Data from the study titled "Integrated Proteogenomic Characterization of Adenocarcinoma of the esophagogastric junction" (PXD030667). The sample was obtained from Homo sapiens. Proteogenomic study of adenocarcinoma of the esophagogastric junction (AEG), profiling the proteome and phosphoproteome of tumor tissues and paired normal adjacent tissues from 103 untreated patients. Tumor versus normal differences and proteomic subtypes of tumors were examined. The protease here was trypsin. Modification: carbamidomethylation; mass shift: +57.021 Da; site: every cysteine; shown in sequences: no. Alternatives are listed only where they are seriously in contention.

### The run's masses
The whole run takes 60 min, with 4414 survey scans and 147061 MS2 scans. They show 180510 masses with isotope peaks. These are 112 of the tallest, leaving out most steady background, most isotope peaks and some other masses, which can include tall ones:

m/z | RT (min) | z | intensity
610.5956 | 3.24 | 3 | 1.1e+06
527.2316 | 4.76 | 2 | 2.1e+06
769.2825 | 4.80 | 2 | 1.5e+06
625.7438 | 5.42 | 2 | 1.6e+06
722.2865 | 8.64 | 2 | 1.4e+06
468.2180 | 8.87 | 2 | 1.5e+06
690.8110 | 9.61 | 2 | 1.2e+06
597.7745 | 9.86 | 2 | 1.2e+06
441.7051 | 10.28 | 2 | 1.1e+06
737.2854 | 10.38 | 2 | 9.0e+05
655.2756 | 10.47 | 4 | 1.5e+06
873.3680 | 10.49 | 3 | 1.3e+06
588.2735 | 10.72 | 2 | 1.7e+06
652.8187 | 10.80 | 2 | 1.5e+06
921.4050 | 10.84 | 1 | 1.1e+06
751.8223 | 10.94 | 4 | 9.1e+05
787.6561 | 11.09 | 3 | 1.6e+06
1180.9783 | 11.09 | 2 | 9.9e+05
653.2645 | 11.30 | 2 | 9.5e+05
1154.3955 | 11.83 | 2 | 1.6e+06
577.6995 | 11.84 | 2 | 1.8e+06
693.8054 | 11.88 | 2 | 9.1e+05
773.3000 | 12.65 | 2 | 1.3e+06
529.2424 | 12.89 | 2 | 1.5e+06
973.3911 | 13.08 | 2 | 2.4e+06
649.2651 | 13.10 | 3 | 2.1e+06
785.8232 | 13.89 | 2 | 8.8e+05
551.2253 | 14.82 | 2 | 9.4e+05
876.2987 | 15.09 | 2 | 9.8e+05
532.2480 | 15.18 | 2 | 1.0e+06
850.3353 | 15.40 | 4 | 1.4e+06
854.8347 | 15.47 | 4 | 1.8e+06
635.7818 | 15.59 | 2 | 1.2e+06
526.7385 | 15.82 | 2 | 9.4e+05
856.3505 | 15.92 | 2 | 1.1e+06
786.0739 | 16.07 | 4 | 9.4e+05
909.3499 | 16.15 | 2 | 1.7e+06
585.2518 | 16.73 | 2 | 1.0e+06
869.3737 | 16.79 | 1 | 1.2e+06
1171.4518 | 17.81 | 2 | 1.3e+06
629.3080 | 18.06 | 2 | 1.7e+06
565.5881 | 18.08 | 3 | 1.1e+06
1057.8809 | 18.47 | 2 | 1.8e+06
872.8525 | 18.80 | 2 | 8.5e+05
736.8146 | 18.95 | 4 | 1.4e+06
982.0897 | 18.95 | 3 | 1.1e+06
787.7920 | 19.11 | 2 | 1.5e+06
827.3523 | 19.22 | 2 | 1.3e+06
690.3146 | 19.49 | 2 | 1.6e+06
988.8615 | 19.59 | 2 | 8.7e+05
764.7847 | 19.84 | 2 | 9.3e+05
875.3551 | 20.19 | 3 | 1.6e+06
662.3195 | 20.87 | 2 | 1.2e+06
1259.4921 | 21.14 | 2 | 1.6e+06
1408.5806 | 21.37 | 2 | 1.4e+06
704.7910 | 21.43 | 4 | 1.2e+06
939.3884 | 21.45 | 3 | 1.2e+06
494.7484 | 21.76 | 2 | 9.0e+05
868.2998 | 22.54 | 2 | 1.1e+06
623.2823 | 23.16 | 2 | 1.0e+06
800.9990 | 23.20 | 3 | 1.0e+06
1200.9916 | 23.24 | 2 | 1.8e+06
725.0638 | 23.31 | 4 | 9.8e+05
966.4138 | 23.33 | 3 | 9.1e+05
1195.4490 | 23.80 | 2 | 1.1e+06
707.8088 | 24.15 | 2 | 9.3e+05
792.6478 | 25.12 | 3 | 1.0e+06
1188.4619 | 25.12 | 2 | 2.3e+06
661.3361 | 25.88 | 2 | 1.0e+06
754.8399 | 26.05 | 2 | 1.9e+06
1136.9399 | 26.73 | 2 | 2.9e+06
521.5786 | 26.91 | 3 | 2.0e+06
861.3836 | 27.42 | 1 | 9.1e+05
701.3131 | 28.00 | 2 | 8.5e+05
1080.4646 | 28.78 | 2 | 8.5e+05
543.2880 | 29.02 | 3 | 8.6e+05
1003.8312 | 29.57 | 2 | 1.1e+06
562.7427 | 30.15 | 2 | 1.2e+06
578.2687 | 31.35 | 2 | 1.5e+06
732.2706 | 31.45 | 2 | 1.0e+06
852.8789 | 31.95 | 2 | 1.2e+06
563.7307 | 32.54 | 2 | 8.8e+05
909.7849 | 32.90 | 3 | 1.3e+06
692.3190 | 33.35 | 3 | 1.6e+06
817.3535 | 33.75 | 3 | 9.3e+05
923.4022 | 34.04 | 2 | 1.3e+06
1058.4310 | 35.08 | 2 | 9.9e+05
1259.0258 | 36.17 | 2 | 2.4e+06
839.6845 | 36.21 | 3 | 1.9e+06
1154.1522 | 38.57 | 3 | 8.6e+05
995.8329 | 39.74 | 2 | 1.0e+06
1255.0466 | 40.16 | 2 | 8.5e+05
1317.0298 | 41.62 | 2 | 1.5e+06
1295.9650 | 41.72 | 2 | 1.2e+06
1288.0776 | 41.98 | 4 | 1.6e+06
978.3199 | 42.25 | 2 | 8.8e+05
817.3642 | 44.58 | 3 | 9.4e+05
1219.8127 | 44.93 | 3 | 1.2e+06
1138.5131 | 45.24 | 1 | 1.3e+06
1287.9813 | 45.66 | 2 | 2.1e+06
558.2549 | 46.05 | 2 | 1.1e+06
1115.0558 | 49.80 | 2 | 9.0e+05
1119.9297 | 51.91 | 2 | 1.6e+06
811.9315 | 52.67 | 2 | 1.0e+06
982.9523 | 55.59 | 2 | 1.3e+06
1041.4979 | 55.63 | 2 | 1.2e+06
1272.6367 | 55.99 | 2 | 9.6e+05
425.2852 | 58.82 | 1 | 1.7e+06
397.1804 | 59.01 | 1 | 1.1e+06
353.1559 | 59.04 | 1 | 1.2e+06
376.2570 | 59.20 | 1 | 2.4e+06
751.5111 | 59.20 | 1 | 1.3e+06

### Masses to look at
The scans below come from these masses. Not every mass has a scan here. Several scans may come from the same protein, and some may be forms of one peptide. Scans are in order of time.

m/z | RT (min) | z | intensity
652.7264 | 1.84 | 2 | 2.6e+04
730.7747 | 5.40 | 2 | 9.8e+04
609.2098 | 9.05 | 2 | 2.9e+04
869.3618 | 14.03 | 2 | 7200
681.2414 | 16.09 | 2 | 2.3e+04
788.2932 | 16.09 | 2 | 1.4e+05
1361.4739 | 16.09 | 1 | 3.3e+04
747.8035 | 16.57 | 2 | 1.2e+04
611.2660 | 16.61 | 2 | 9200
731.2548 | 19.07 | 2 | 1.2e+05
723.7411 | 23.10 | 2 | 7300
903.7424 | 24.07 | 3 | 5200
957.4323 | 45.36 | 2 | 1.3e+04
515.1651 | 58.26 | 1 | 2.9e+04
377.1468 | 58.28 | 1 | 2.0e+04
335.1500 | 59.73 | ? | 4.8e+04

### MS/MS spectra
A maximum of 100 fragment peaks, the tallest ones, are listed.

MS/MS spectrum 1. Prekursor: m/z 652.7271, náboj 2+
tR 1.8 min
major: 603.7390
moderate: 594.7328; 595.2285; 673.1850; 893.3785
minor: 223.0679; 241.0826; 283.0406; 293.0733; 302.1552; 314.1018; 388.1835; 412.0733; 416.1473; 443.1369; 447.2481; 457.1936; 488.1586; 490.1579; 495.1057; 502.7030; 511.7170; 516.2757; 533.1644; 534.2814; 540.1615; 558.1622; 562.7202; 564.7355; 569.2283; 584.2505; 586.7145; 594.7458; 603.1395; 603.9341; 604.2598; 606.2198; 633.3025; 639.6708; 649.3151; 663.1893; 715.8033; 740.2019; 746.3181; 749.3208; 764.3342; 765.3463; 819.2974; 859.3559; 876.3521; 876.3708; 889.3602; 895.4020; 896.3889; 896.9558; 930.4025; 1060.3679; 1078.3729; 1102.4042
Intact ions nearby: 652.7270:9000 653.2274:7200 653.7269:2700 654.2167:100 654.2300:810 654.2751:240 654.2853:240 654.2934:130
Peptide matches: {"S(ph)DEEDDSGKDK": "99%"}
Annotation:
447.2481  y4
534.2814  y5
649.3151  y6
764.3342  y7
893.3785  y8
511.7170  y9++
569.2283  y10++
412.0733  b3
516.2757  y5-H2O
746.3181  y7-H2O
876.3521  y8-NH3
502.7030  y9-H2O++
314.1018  b3-H3PO4
443.1369  b4-H3PO4
558.1622  b5-H3PO4
673.1850  b6-H3PO4
1060.3679  b10-H3PO4
603.7390  p-H3PO4++
388.1835  int DSGK

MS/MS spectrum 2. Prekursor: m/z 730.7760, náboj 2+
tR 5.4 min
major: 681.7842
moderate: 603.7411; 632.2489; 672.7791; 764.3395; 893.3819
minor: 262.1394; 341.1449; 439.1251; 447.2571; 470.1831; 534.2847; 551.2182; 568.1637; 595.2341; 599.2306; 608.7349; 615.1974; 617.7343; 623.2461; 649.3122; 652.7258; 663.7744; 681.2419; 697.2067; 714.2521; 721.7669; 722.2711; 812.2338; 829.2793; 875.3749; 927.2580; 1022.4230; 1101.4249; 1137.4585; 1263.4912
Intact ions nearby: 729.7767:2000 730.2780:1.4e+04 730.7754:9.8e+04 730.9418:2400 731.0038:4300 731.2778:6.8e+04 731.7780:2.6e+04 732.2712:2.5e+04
Compared with scan 1, the neutral mass is about 156.10 Da heavier. Recurring here: that scan's y4, y5, y6, y7 and y8. Moved by the same mass: that scan's b3 to 568.1637 (b5 here).
Peptide matches: {"VGS(ph)DEEDDSGKDK": "99%"}
Annotation:
262.1394  y2
447.2571  y4
534.2847  y5
649.3122  y6
764.3395  y7
893.3819  y8
1022.4230  y9
1137.4585  y10
652.7258  y11++
681.2419  y12++
439.1251  b4
568.1637  b5
697.2067  b6
812.2338  b7
927.2580  b8
875.3749  y8-H2O
603.7411  y11-H3PO4++
1263.4912  y12-H3PO4
632.2489  y12-H3PO4++
341.1449  b4-H3PO4
470.1831  b5-H3PO4
599.2306  b6-H3PO4
714.2521  b7-H3PO4
829.2793  b8-H3PO4
1101.4249  b11-H3PO4
551.2182  b11-H3PO4++
608.7349  b12-H3PO4++
681.7842  p-H3PO4++
721.7669  p-H2O++
722.2711  p-H2O++ M+1

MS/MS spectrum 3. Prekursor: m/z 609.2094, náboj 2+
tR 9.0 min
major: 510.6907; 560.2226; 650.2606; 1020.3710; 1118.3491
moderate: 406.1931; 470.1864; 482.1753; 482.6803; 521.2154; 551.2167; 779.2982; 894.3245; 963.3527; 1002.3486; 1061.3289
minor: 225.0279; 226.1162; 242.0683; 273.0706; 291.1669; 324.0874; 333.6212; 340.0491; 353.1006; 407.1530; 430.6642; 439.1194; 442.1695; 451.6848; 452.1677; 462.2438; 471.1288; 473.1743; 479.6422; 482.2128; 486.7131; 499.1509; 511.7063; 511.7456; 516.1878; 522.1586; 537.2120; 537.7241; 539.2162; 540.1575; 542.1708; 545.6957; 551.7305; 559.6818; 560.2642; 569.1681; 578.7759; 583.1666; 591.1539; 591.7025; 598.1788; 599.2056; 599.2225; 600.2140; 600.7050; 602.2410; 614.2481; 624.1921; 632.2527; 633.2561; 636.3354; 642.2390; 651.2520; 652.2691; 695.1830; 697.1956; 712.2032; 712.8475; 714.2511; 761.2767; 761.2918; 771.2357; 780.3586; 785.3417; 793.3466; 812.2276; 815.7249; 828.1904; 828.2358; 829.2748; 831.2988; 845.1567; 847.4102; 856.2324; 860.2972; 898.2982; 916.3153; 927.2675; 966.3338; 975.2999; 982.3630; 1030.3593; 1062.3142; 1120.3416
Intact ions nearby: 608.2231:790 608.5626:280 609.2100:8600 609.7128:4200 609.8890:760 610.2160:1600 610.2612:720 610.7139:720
Relative to scan 2, this peptide measures about 243.13 Da lighter. The peaks in common include scan 2's b4, b6, b7 and b8. Moved by the same mass, divided by the ion's charge: scan 2's y7 to 521.2154 (y5 here), y8 to 650.2606 (y6 here), y9 to 779.2982 (y7 here), y10 to 894.3245 (y8 here), y12++ to 559.6818 (y10++ here).
Peptide matches: {"VGS(ph)DEEDDSGK": "99%"}
Annotation:
291.1669  y3
406.1931  y4
521.2154  y5
650.2606  y6
779.2982  y7
894.3245  y8
1061.3289  y9
1118.3491  y10
559.6818  y10++
439.1194  b4
697.1956  b6
812.2276  b7
927.2675  b8
632.2527  y6-H2O
761.2918  y7-H2O
963.3527  y9-H3PO4
482.1753  y9-H3PO4++
522.1586  y9-H2O++
1020.3710  y10-H3PO4
510.6907  y10-H3PO4++
226.1162  b3-H3PO4
470.1864  b5-H3PO4
599.2225  b6-H3PO4
714.2511  b7-H3PO4
829.2748  b8-H3PO4
916.3153  b9-H3PO4
560.2226  p-H3PO4++
600.2140  p-H2O++
600.7050  p-NH3++
225.0279  int GS(ph)
482.6803  y9-H3PO4++ M+1

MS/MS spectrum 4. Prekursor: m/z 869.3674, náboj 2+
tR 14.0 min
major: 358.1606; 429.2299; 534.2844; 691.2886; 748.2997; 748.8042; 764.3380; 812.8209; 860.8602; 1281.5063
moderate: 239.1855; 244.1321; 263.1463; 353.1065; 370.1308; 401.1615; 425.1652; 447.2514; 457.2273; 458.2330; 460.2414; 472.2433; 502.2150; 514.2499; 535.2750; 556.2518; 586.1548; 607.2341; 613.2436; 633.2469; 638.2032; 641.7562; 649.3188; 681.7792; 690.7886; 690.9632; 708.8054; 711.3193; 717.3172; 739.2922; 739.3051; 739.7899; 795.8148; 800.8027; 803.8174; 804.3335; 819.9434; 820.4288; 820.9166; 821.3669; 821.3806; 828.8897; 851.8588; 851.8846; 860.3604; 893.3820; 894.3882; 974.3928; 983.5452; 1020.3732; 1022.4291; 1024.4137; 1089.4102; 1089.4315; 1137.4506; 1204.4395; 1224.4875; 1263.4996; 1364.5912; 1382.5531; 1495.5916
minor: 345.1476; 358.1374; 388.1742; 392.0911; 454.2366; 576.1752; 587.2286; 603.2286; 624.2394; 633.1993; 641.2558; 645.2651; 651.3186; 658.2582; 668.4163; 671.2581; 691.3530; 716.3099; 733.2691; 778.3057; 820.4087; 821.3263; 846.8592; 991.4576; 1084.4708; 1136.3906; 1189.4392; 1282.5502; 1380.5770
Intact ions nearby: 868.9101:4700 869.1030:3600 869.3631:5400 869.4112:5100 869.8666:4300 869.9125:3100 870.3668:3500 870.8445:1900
Relative to scan 2, the neutral mass is about 277.18 Da heavier. Shared peaks include that scan's y4, y5, y6, y7, y8, y9 and y10. Shifted by that mass: scan 2's b4 to 716.3099 (b7 here), b6 to 974.3928 (b9 here), b7 to 1089.4315 (b10 here), b8 to 1204.4395 (b11 here).
Peptide matches: {"IEDVGSDEEDDSGKDK": "99%"}
Annotation:
447.2514  y4
534.2844  y5
649.3188  y6
764.3380  y7
893.3820  y8
1022.4291  y9
1137.4506  y10
1224.4875  y11
1281.5063  y12
641.2558  y12++
1380.5770  y13
690.7886  y13++
1495.5916  y14
748.2997  y14++
812.8209  y15++
358.1606  b3
457.2273  b4
514.2499  b5
716.3099  b7
974.3928  b9
1089.4315  b10
1204.4395  b11
244.1321  y2-H2O
1263.4996  y12-H2O
681.7792  y13-H2O++
739.3051  y14-H2O++
739.7899  y14-NH3++
803.8174  y15-H2O++
429.2299  a4
860.3604  p-H2O++
860.8602  p-NH3++
691.2886  y13++ M+1
748.8042  y14++ M+1
894.3882  y8 M+1

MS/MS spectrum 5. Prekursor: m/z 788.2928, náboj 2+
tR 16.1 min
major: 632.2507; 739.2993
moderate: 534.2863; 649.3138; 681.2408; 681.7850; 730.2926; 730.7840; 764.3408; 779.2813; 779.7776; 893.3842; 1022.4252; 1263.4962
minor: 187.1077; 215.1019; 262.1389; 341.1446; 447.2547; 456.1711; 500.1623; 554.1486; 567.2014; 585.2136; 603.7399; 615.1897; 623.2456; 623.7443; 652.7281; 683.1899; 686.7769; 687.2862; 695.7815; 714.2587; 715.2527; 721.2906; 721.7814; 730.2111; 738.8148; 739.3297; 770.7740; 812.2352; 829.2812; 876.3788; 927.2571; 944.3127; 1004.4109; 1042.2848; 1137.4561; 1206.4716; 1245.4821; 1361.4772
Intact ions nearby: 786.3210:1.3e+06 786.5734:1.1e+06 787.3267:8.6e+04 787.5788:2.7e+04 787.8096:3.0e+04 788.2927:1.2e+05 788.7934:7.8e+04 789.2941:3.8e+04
Against scan 2, this peptide measures about 115.03 Da heavier. Shared peaks include that scan's y5, y6, y7, y8, y9, y10, y11++ and y12++. Moved by the same mass: that scan's b4 to 554.1486 (b5 here), b5 to 683.1899 (b6 here), b6 to 812.2352 (b7 here), b7 to 927.2571 (b8 here), b8 to 1042.2848 (b9 here).
Peptide matches: {"DVGS(ph)DEEDDSGKDK": "99%"}
Annotation:
262.1389  y2
447.2547  y4
534.2863  y5
649.3138  y6
764.3408  y7
893.3842  y8
1022.4252  y9
1137.4561  y10
652.7281  y11++
1361.4772  y12
681.2408  y12++
215.1019  b2
554.1486  b5
683.1899  b6
812.2352  b7
927.2571  b8
1042.2848  b9
1004.4109  y9-H2O
1206.4716  y11-H3PO4
603.7399  y11-H3PO4++
1263.4962  y12-H3PO4
632.2507  y12-H3PO4++
681.7850  y13-H3PO4++
341.1446  b4-H3PO4
456.1711  b5-H3PO4
585.2136  b6-H3PO4
714.2587  b7-H3PO4
829.2812  b8-H3PO4
944.3127  b9-H3PO4
187.1077  a2
739.2993  p-H3PO4++
779.2813  p-H2O++
779.7776  p-NH3++

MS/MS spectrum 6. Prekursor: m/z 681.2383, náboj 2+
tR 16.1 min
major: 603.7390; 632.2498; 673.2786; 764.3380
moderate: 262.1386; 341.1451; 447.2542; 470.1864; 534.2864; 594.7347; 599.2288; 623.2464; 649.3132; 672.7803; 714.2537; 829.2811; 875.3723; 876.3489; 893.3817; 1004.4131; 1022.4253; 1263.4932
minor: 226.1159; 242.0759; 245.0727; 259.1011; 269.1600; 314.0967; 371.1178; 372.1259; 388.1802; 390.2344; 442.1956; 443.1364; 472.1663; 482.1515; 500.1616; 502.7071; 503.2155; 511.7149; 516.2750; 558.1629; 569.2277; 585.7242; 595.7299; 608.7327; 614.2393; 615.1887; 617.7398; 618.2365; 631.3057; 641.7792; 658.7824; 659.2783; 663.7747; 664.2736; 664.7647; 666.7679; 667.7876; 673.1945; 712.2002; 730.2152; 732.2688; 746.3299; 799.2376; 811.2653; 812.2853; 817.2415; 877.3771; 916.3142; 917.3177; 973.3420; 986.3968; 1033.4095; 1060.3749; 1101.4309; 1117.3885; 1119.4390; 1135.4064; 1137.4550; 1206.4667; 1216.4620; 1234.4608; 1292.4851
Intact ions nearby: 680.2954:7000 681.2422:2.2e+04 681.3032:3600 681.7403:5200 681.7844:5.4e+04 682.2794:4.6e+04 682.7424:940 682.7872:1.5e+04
Against scan 1, this peptide measures about 57.02 Da heavier. Shared peaks include scan 1's y4, y5, y6, y7, y8, y9++ and y10++.
Peptide matches: {"GS(ph)DEEDDSGKDK": "99%"}
Annotation:
262.1386  y2
390.2344  y3
447.2542  y4
534.2864  y5
649.3132  y6
764.3380  y7
893.3817  y8
1022.4253  y9
511.7149  y9++
1137.4550  y10
569.2277  y10++
516.2750  y5-H2O
631.3057  y6-H2O
746.3299  y7-H2O
875.3723  y8-H2O
876.3489  y8-NH3
1004.4131  y9-H2O
502.7071  y9-H2O++
1119.4390  y10-H2O
1206.4667  y11-H3PO4
603.7390  y11-H3PO4++
242.0759  b3-H3PO4
371.1178  b4-H3PO4
500.1616  b5-H3PO4
615.1887  b6-H3PO4
730.2152  b7-H3PO4
817.2415  b8-H3PO4
1117.3885  b11-H3PO4
632.2498  p-H3PO4++
388.1802  int DSGK

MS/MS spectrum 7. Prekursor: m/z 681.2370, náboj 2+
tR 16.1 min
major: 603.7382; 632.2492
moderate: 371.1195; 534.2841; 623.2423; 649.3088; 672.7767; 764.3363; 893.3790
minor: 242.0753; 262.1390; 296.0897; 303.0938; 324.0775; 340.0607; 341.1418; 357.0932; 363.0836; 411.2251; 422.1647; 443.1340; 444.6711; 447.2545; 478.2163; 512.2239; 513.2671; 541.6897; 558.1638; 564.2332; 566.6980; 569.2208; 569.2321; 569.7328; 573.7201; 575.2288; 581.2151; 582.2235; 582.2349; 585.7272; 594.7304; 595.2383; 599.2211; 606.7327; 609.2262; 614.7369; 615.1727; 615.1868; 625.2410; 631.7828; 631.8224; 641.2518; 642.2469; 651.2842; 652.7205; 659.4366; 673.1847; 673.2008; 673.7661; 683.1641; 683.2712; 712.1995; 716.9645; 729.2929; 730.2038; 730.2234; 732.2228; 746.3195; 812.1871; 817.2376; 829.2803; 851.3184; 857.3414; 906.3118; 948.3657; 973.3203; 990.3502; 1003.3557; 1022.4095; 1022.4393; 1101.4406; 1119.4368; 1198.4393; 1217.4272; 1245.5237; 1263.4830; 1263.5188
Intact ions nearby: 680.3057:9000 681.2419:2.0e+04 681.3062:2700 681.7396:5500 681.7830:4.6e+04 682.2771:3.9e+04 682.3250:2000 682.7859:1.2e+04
The same precursor as scan 6 and at about the same time. Shared peaks include that scan's y2, y4, y5, y6, y7, y8, y9 and y10++.
Peptide matches: {"GS(ph)DEEDDSGKDK": "99%"}
Annotation:
262.1390  y2
447.2545  y4
534.2841  y5
649.3088  y6
764.3363  y7
893.3790  y8
1022.4393  y9
569.2321  y10++
652.7205  y11++
340.0607  b3
746.3195  y7-H2O
1119.4368  y10-H2O
603.7382  y11-H3PO4++
242.0753  b3-H3PO4
371.1195  b4-H3PO4
615.1868  b6-H3PO4
730.2234  b7-H3PO4
817.2376  b8-H3PO4
632.2492  p-H3PO4++

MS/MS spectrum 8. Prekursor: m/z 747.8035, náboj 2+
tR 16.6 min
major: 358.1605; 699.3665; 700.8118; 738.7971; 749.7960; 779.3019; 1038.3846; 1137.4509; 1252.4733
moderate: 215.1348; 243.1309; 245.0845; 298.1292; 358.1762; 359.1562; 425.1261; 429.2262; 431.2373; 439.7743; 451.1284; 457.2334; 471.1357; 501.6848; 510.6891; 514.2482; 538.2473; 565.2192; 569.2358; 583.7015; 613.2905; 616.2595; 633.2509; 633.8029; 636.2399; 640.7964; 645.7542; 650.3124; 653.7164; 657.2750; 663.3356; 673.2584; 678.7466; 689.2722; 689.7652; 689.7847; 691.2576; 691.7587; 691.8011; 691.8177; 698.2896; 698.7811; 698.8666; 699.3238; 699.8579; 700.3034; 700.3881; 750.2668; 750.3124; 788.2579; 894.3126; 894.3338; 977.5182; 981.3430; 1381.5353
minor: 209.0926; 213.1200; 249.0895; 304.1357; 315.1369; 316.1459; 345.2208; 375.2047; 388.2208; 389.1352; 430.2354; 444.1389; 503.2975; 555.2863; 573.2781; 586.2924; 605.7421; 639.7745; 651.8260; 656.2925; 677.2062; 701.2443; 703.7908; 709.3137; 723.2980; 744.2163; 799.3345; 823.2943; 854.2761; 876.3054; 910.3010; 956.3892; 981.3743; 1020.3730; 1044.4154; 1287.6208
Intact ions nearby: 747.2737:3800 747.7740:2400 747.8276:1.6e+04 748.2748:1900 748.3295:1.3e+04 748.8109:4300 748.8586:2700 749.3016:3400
Relative to scan 4, the neutral mass is about 243.13 Da lighter. Shared peaks include scan 4's b3, b4 and b5. Moved by the same mass: that scan's y9 to 779.3019 (y7 here), y10 to 894.3338 (y8 here), y11 to 981.3743 (y9 here), y12 to 1038.3846 (y10 here), y13 to 1137.4509 (y11 here).
Peptide matches: {"IEDVGSDEEDDSGK": "99%"}
Annotation:
779.3019  y7
894.3338  y8
981.3743  y9
1038.3846  y10
1137.4509  y11
569.2358  y11++
1252.4733  y12
1381.5353  y13
691.2576  y13++
243.1309  b2
358.1605  b3
457.2334  b4
514.2482  b5
876.3054  y8-H2O
1020.3730  y10-H2O
510.6891  y10-H2O++
698.2896  b7-H2O
956.3892  b9-H2O
215.1348  a2
738.7971  p-H2O++
359.1562  int DVGS

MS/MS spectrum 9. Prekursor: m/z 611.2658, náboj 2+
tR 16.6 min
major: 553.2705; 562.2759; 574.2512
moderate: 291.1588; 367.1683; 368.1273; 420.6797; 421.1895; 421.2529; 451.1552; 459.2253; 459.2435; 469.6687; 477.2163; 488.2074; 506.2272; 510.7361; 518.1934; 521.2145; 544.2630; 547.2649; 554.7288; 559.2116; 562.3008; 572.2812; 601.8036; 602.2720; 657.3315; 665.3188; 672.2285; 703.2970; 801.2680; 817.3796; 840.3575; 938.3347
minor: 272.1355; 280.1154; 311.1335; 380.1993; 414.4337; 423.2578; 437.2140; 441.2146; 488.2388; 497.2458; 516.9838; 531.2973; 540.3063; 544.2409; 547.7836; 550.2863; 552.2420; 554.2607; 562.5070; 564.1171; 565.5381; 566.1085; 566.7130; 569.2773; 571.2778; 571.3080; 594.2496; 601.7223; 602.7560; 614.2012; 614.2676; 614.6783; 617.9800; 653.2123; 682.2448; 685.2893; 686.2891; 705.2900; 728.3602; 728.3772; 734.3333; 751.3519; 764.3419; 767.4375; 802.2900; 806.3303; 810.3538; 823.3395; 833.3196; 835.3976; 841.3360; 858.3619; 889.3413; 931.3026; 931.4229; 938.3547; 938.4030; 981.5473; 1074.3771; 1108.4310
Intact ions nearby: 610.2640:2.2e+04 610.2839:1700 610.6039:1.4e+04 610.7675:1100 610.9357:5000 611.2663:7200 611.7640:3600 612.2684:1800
Peptide matches: {"LGIHEDS(ph)TNR": "65%", "LGIHEDST(ph)NR": "30%"}
The site of the modification is ambiguous.
Annotation for the first candidate:
672.2285  y5
801.2680  y6
938.3347  y7
469.6687  y7++
1108.4310  y9
421.2529  b4
665.3188  b6
272.1355  y2-NH3
459.2253  y4-H3PO4
574.2512  y5-H3PO4
703.2970  y6-H3PO4
840.3575  y7-H3PO4
420.6797  y7-H3PO4++
477.2163  y8-H3PO4++
734.3333  b7-H3PO4
562.2759  p-H3PO4++
437.2140  int GIHE

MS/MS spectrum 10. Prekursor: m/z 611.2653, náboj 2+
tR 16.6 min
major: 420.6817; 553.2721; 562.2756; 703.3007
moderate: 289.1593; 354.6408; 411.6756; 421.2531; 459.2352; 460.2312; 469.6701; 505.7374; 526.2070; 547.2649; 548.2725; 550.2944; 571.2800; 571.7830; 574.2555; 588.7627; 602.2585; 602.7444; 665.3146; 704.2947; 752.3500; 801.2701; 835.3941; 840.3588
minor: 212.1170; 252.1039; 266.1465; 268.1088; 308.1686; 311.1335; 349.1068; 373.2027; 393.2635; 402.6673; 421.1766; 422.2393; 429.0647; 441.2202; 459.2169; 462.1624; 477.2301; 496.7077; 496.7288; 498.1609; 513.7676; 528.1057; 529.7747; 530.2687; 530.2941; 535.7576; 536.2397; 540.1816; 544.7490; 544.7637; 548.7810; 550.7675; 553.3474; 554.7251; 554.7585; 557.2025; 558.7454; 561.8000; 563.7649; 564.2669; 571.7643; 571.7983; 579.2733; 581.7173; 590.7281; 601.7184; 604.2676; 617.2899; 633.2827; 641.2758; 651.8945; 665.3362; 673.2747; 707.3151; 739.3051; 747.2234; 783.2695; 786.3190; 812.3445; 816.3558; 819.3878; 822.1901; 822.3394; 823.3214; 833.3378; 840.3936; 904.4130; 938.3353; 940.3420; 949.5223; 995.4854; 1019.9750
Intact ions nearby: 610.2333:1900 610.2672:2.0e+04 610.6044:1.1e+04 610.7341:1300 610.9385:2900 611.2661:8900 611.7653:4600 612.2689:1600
Peptide matches: {"LGIHEDST(ph)NR": "85%", "LGIHEDS(ph)TNR": "10%"}
The site of the modification is ambiguous.
Annotation for the first candidate:
289.1593  y2
557.2025  y4
801.2701  y6
938.3353  y7
469.6701  y7++
526.2070  y8++
554.7251  y9++
421.2531  b4
550.2944  b5
665.3146  b6
752.3500  b7
459.2352  y4-H3PO4
540.1816  y4-NH3
574.2555  y5-H3PO4
703.3007  y6-H3PO4
783.2695  y6-H2O
840.3588  y7-H3PO4
420.6817  y7-H3PO4++
477.2301  y8-H3PO4++
505.7374  y9-H3PO4++
835.3941  b8-H3PO4
562.2756  p-H3PO4++
602.2585  p-H2O++
602.7444  p-NH3++
308.1686  int GIH

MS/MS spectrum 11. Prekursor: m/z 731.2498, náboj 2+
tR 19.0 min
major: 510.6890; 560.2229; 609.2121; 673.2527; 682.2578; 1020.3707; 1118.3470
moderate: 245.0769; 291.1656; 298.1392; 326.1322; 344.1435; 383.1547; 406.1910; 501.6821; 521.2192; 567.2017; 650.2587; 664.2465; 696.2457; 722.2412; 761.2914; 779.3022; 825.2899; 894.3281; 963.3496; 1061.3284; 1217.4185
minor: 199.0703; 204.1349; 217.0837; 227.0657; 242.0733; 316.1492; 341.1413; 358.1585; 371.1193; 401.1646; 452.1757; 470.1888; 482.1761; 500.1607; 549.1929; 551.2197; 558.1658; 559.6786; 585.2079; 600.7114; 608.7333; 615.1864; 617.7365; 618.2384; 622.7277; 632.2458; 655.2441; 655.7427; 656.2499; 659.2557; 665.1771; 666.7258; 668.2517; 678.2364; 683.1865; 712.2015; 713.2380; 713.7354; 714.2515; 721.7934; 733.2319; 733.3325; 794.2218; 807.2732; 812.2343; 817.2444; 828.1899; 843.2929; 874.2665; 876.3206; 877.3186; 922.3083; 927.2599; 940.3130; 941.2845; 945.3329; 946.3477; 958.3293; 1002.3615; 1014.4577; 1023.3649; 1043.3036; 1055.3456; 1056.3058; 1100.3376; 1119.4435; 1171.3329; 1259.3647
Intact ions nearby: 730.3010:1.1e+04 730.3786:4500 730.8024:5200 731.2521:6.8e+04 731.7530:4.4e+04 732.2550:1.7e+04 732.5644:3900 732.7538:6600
Compared with scan 3, this peptide measures about 244.08 Da heavier. Recurring here: scan 3's y4, y5, y6, y7, y8, y9, y10 and y10++. Moved by the same mass: that scan's b4 to 683.1865 (b6 here), b6 to 941.2845 (b8 here), b7 to 1056.3058 (b9 here), b8 to 1171.3329 (b10 here).
Peptide matches: {"EDVGS(ph)DEEDDSGK": "99%"}
Annotation:
204.1349  y2
291.1656  y3
406.1910  y4
521.2192  y5
650.2587  y6
779.3022  y7
894.3281  y8
1061.3284  y9
1118.3470  y10
559.6786  y10++
1217.4185  y11
609.2121  y11++
666.7258  y12++
245.0769  b2
344.1435  b3
401.1646  b4
683.1865  b6
812.2343  b7
941.2845  b8
1056.3058  b9
1171.3329  b10
632.2458  y6-H2O
761.2914  y7-H2O
876.3206  y8-H2O
963.3496  y9-H3PO4
1043.3036  y9-H2O
482.1761  y9-H3PO4++
1020.3707  y10-H3PO4
1100.3376  y10-H2O
510.6890  y10-H3PO4++
1119.4435  y11-H3PO4
560.2229  y11-H3PO4++
617.7365  y12-H3PO4++
227.0657  b2-H2O
326.1322  b3-H2O
383.1547  b4-H2O
470.1888  b5-H3PO4
585.2079  b6-H3PO4
665.1771  b6-H2O
714.2515  b7-H3PO4
794.2218  b7-H2O
843.2929  b8-H3PO4
958.3293  b9-H3PO4
217.0837  a2
316.1492  a3
682.2578  p-H3PO4++
722.2412  p-H2O++
618.2384  y12-H3PO4++ M+1
877.3186  y8-H2O M+1

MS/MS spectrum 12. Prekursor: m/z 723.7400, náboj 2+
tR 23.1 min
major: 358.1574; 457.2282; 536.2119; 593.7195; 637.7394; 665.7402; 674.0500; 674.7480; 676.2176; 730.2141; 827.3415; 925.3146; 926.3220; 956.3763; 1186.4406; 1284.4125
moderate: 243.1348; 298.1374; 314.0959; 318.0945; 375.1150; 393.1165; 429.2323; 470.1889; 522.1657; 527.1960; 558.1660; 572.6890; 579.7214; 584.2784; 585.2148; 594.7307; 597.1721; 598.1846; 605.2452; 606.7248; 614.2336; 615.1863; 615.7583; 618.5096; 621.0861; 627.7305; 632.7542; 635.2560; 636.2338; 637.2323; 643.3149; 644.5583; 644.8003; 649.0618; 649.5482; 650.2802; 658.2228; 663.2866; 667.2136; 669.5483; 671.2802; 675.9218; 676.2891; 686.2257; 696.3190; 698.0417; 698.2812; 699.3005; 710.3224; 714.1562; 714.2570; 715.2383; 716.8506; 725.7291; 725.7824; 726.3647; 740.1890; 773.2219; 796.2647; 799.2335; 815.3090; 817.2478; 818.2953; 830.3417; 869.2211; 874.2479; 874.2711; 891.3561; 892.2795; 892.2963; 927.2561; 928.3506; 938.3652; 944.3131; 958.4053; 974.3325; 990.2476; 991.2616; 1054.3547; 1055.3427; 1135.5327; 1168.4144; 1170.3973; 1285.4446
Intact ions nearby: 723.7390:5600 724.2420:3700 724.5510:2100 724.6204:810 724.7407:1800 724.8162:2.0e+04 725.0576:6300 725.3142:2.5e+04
Compared with scan 8, this peptide measures about 48.13 Da lighter. Shared peaks include scan 8's b2, b3 and b4. Moved by the same mass: scan 8's y10 to 990.2476 (y9 here).
Peptide matches: {"IEDVGS(ph)DEEDDSG": "99%"}
Annotation:
522.1657  y5
990.2476  y9
243.1348  b2
358.1574  b3
457.2282  b4
796.2647  b7
925.3146  b8
1054.3547  b9
1284.4125  b11
375.1150  y4-H2O
892.2795  y9-H3PO4
827.3415  b8-H3PO4
956.3763  b9-H3PO4
1186.4406  b11-H3PO4
429.2323  a4
674.7480  p-H3PO4++
318.0945  int DDS

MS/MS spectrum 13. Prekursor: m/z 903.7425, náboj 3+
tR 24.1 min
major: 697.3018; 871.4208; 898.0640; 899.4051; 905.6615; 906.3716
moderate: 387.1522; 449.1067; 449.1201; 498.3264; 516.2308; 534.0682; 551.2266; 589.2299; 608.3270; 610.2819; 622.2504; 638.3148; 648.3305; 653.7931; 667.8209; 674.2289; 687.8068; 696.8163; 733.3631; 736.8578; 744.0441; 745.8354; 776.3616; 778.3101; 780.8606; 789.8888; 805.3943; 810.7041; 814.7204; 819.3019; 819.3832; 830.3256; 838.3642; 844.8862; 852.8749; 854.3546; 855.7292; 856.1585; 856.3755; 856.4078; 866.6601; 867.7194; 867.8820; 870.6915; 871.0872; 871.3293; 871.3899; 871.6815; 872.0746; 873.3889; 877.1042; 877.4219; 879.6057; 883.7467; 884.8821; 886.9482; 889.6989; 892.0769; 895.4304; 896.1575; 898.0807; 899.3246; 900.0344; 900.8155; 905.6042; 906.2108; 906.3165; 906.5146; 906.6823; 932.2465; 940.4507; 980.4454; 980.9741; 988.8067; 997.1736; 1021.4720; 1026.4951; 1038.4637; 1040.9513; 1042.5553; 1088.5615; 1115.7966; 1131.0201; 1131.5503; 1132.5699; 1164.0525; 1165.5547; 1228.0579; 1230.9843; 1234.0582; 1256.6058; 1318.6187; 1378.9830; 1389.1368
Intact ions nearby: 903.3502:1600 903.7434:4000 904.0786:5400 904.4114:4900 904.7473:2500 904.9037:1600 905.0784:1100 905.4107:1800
Peptide matches: {"GSHS(ph)PQRPQLHSPAQSEGPSSLCGK": "50%", "GSHSPQRPQLHS(ph)PAQSEGPSSLCGK": "25%", "GS(ph)HSPQRPQLHSPAQSEGPSSLCGK": "10%"}
The site of the modification is ambiguous.
Annotation for the first candidate:
805.3943  y8
1021.4720  y10
940.4507  y18++
855.7292  y23+++
449.1201  b4
674.2289  b6
830.3256  b7
696.8163  b12++
780.8606  b14++
844.8862  b15++
819.3832  y16-NH3++
1165.5547  y22-H3PO4++
687.8068  b12-H2O++
980.9741  b19-H3PO4++
871.0872  p-H3PO4+++
898.0640  p-NH3+++

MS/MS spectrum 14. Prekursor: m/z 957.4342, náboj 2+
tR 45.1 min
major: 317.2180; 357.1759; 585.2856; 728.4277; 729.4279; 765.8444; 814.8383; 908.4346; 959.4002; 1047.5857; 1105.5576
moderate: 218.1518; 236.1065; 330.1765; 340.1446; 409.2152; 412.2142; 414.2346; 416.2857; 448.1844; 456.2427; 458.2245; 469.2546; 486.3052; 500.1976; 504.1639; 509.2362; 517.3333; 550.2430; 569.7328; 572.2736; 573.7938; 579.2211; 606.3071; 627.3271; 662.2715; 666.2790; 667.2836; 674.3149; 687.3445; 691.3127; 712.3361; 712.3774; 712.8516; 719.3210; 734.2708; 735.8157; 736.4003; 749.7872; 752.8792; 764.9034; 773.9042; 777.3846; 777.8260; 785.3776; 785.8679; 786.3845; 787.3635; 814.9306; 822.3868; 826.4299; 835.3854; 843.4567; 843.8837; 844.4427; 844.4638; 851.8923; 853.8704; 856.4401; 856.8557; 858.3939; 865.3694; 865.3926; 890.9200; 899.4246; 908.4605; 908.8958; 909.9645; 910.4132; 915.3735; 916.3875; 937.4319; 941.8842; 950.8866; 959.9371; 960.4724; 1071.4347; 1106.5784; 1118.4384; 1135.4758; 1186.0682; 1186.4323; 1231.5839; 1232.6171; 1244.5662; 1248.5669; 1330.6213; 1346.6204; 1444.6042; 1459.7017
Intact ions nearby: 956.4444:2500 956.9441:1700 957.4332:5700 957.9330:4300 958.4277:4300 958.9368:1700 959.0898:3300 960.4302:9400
Peptide matches: {"LDQLDGS(ph)FDDPNTVVAK": "99%"}
Annotation:
218.1518  y2
317.2180  y3
416.2857  y4
517.3333  y5
728.4277  y7
843.4567  y8
1105.5576  y10
1444.6042  y13
357.1759  b3
585.2856  b5
1186.4323  b10
826.4299  y8-NH3
1231.5839  y12-H3PO4
1346.6204  y13-H3PO4
1459.7017  y14-H3PO4
851.8923  y16-H3PO4++
340.1446  b3-NH3
858.3939  b8-H3PO4
908.4346  p-H3PO4++
414.2346  int NTVV
844.4638  y8 M+1

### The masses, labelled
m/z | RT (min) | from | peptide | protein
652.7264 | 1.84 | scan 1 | S(ph)DEEDDSGKDK | HSP90AB1 (or a close relative)
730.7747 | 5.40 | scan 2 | VGS(ph)DEEDDSGKDK | HSP90AB1 (or a close relative)
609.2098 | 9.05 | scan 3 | VGS(ph)DEEDDSGK | HSP90AB1 (or a close relative)
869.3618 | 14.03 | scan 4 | IEDVGSDEEDDSGKDK | HSP90AB1 (or a close relative)
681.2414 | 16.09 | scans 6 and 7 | GS(ph)DEEDDSGKDK | HSP90AB1 (or a close relative)
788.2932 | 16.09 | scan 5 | DVGS(ph)DEEDDSGKDK | HSP90AB1 (or a close relative)
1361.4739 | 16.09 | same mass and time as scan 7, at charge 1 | GS(ph)DEEDDSGKDK | HSP90AB1 (or a close relative)
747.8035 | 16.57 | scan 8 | IEDVGSDEEDDSGK | HSP90AB1 (or a close relative)
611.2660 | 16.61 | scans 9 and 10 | LGIHEDST(ph)NR (site uncertain) | HSP90AB1
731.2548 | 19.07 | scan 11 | EDVGS(ph)DEEDDSGK | HSP90AB1 (or a close relative)
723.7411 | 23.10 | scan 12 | IEDVGS(ph)DEEDDSG | HSP90AB1 (or a close relative)
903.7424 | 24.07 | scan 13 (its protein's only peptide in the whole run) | GSHS(ph)PQRPQLHSPAQSEGPSSLCGK (site uncertain) | ZBTB48 (rests on one peptide)
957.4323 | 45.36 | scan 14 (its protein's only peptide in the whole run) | LDQLDGS(ph)FDDPNTVVAK | HOOK1 (rests on one peptide)
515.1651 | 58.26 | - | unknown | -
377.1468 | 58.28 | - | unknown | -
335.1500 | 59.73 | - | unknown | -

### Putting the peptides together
- Scans 1, 2, 3, 4, 5, 6, 7, 8, 9, 10, 11 and 12: 10 peptides of Heat shock protein HSP 90-beta (HSP90AB1, P08238). These scans cover residues 250-265 and 439-448 of its 724 residues. 9 of the peptides could also come from a close relative.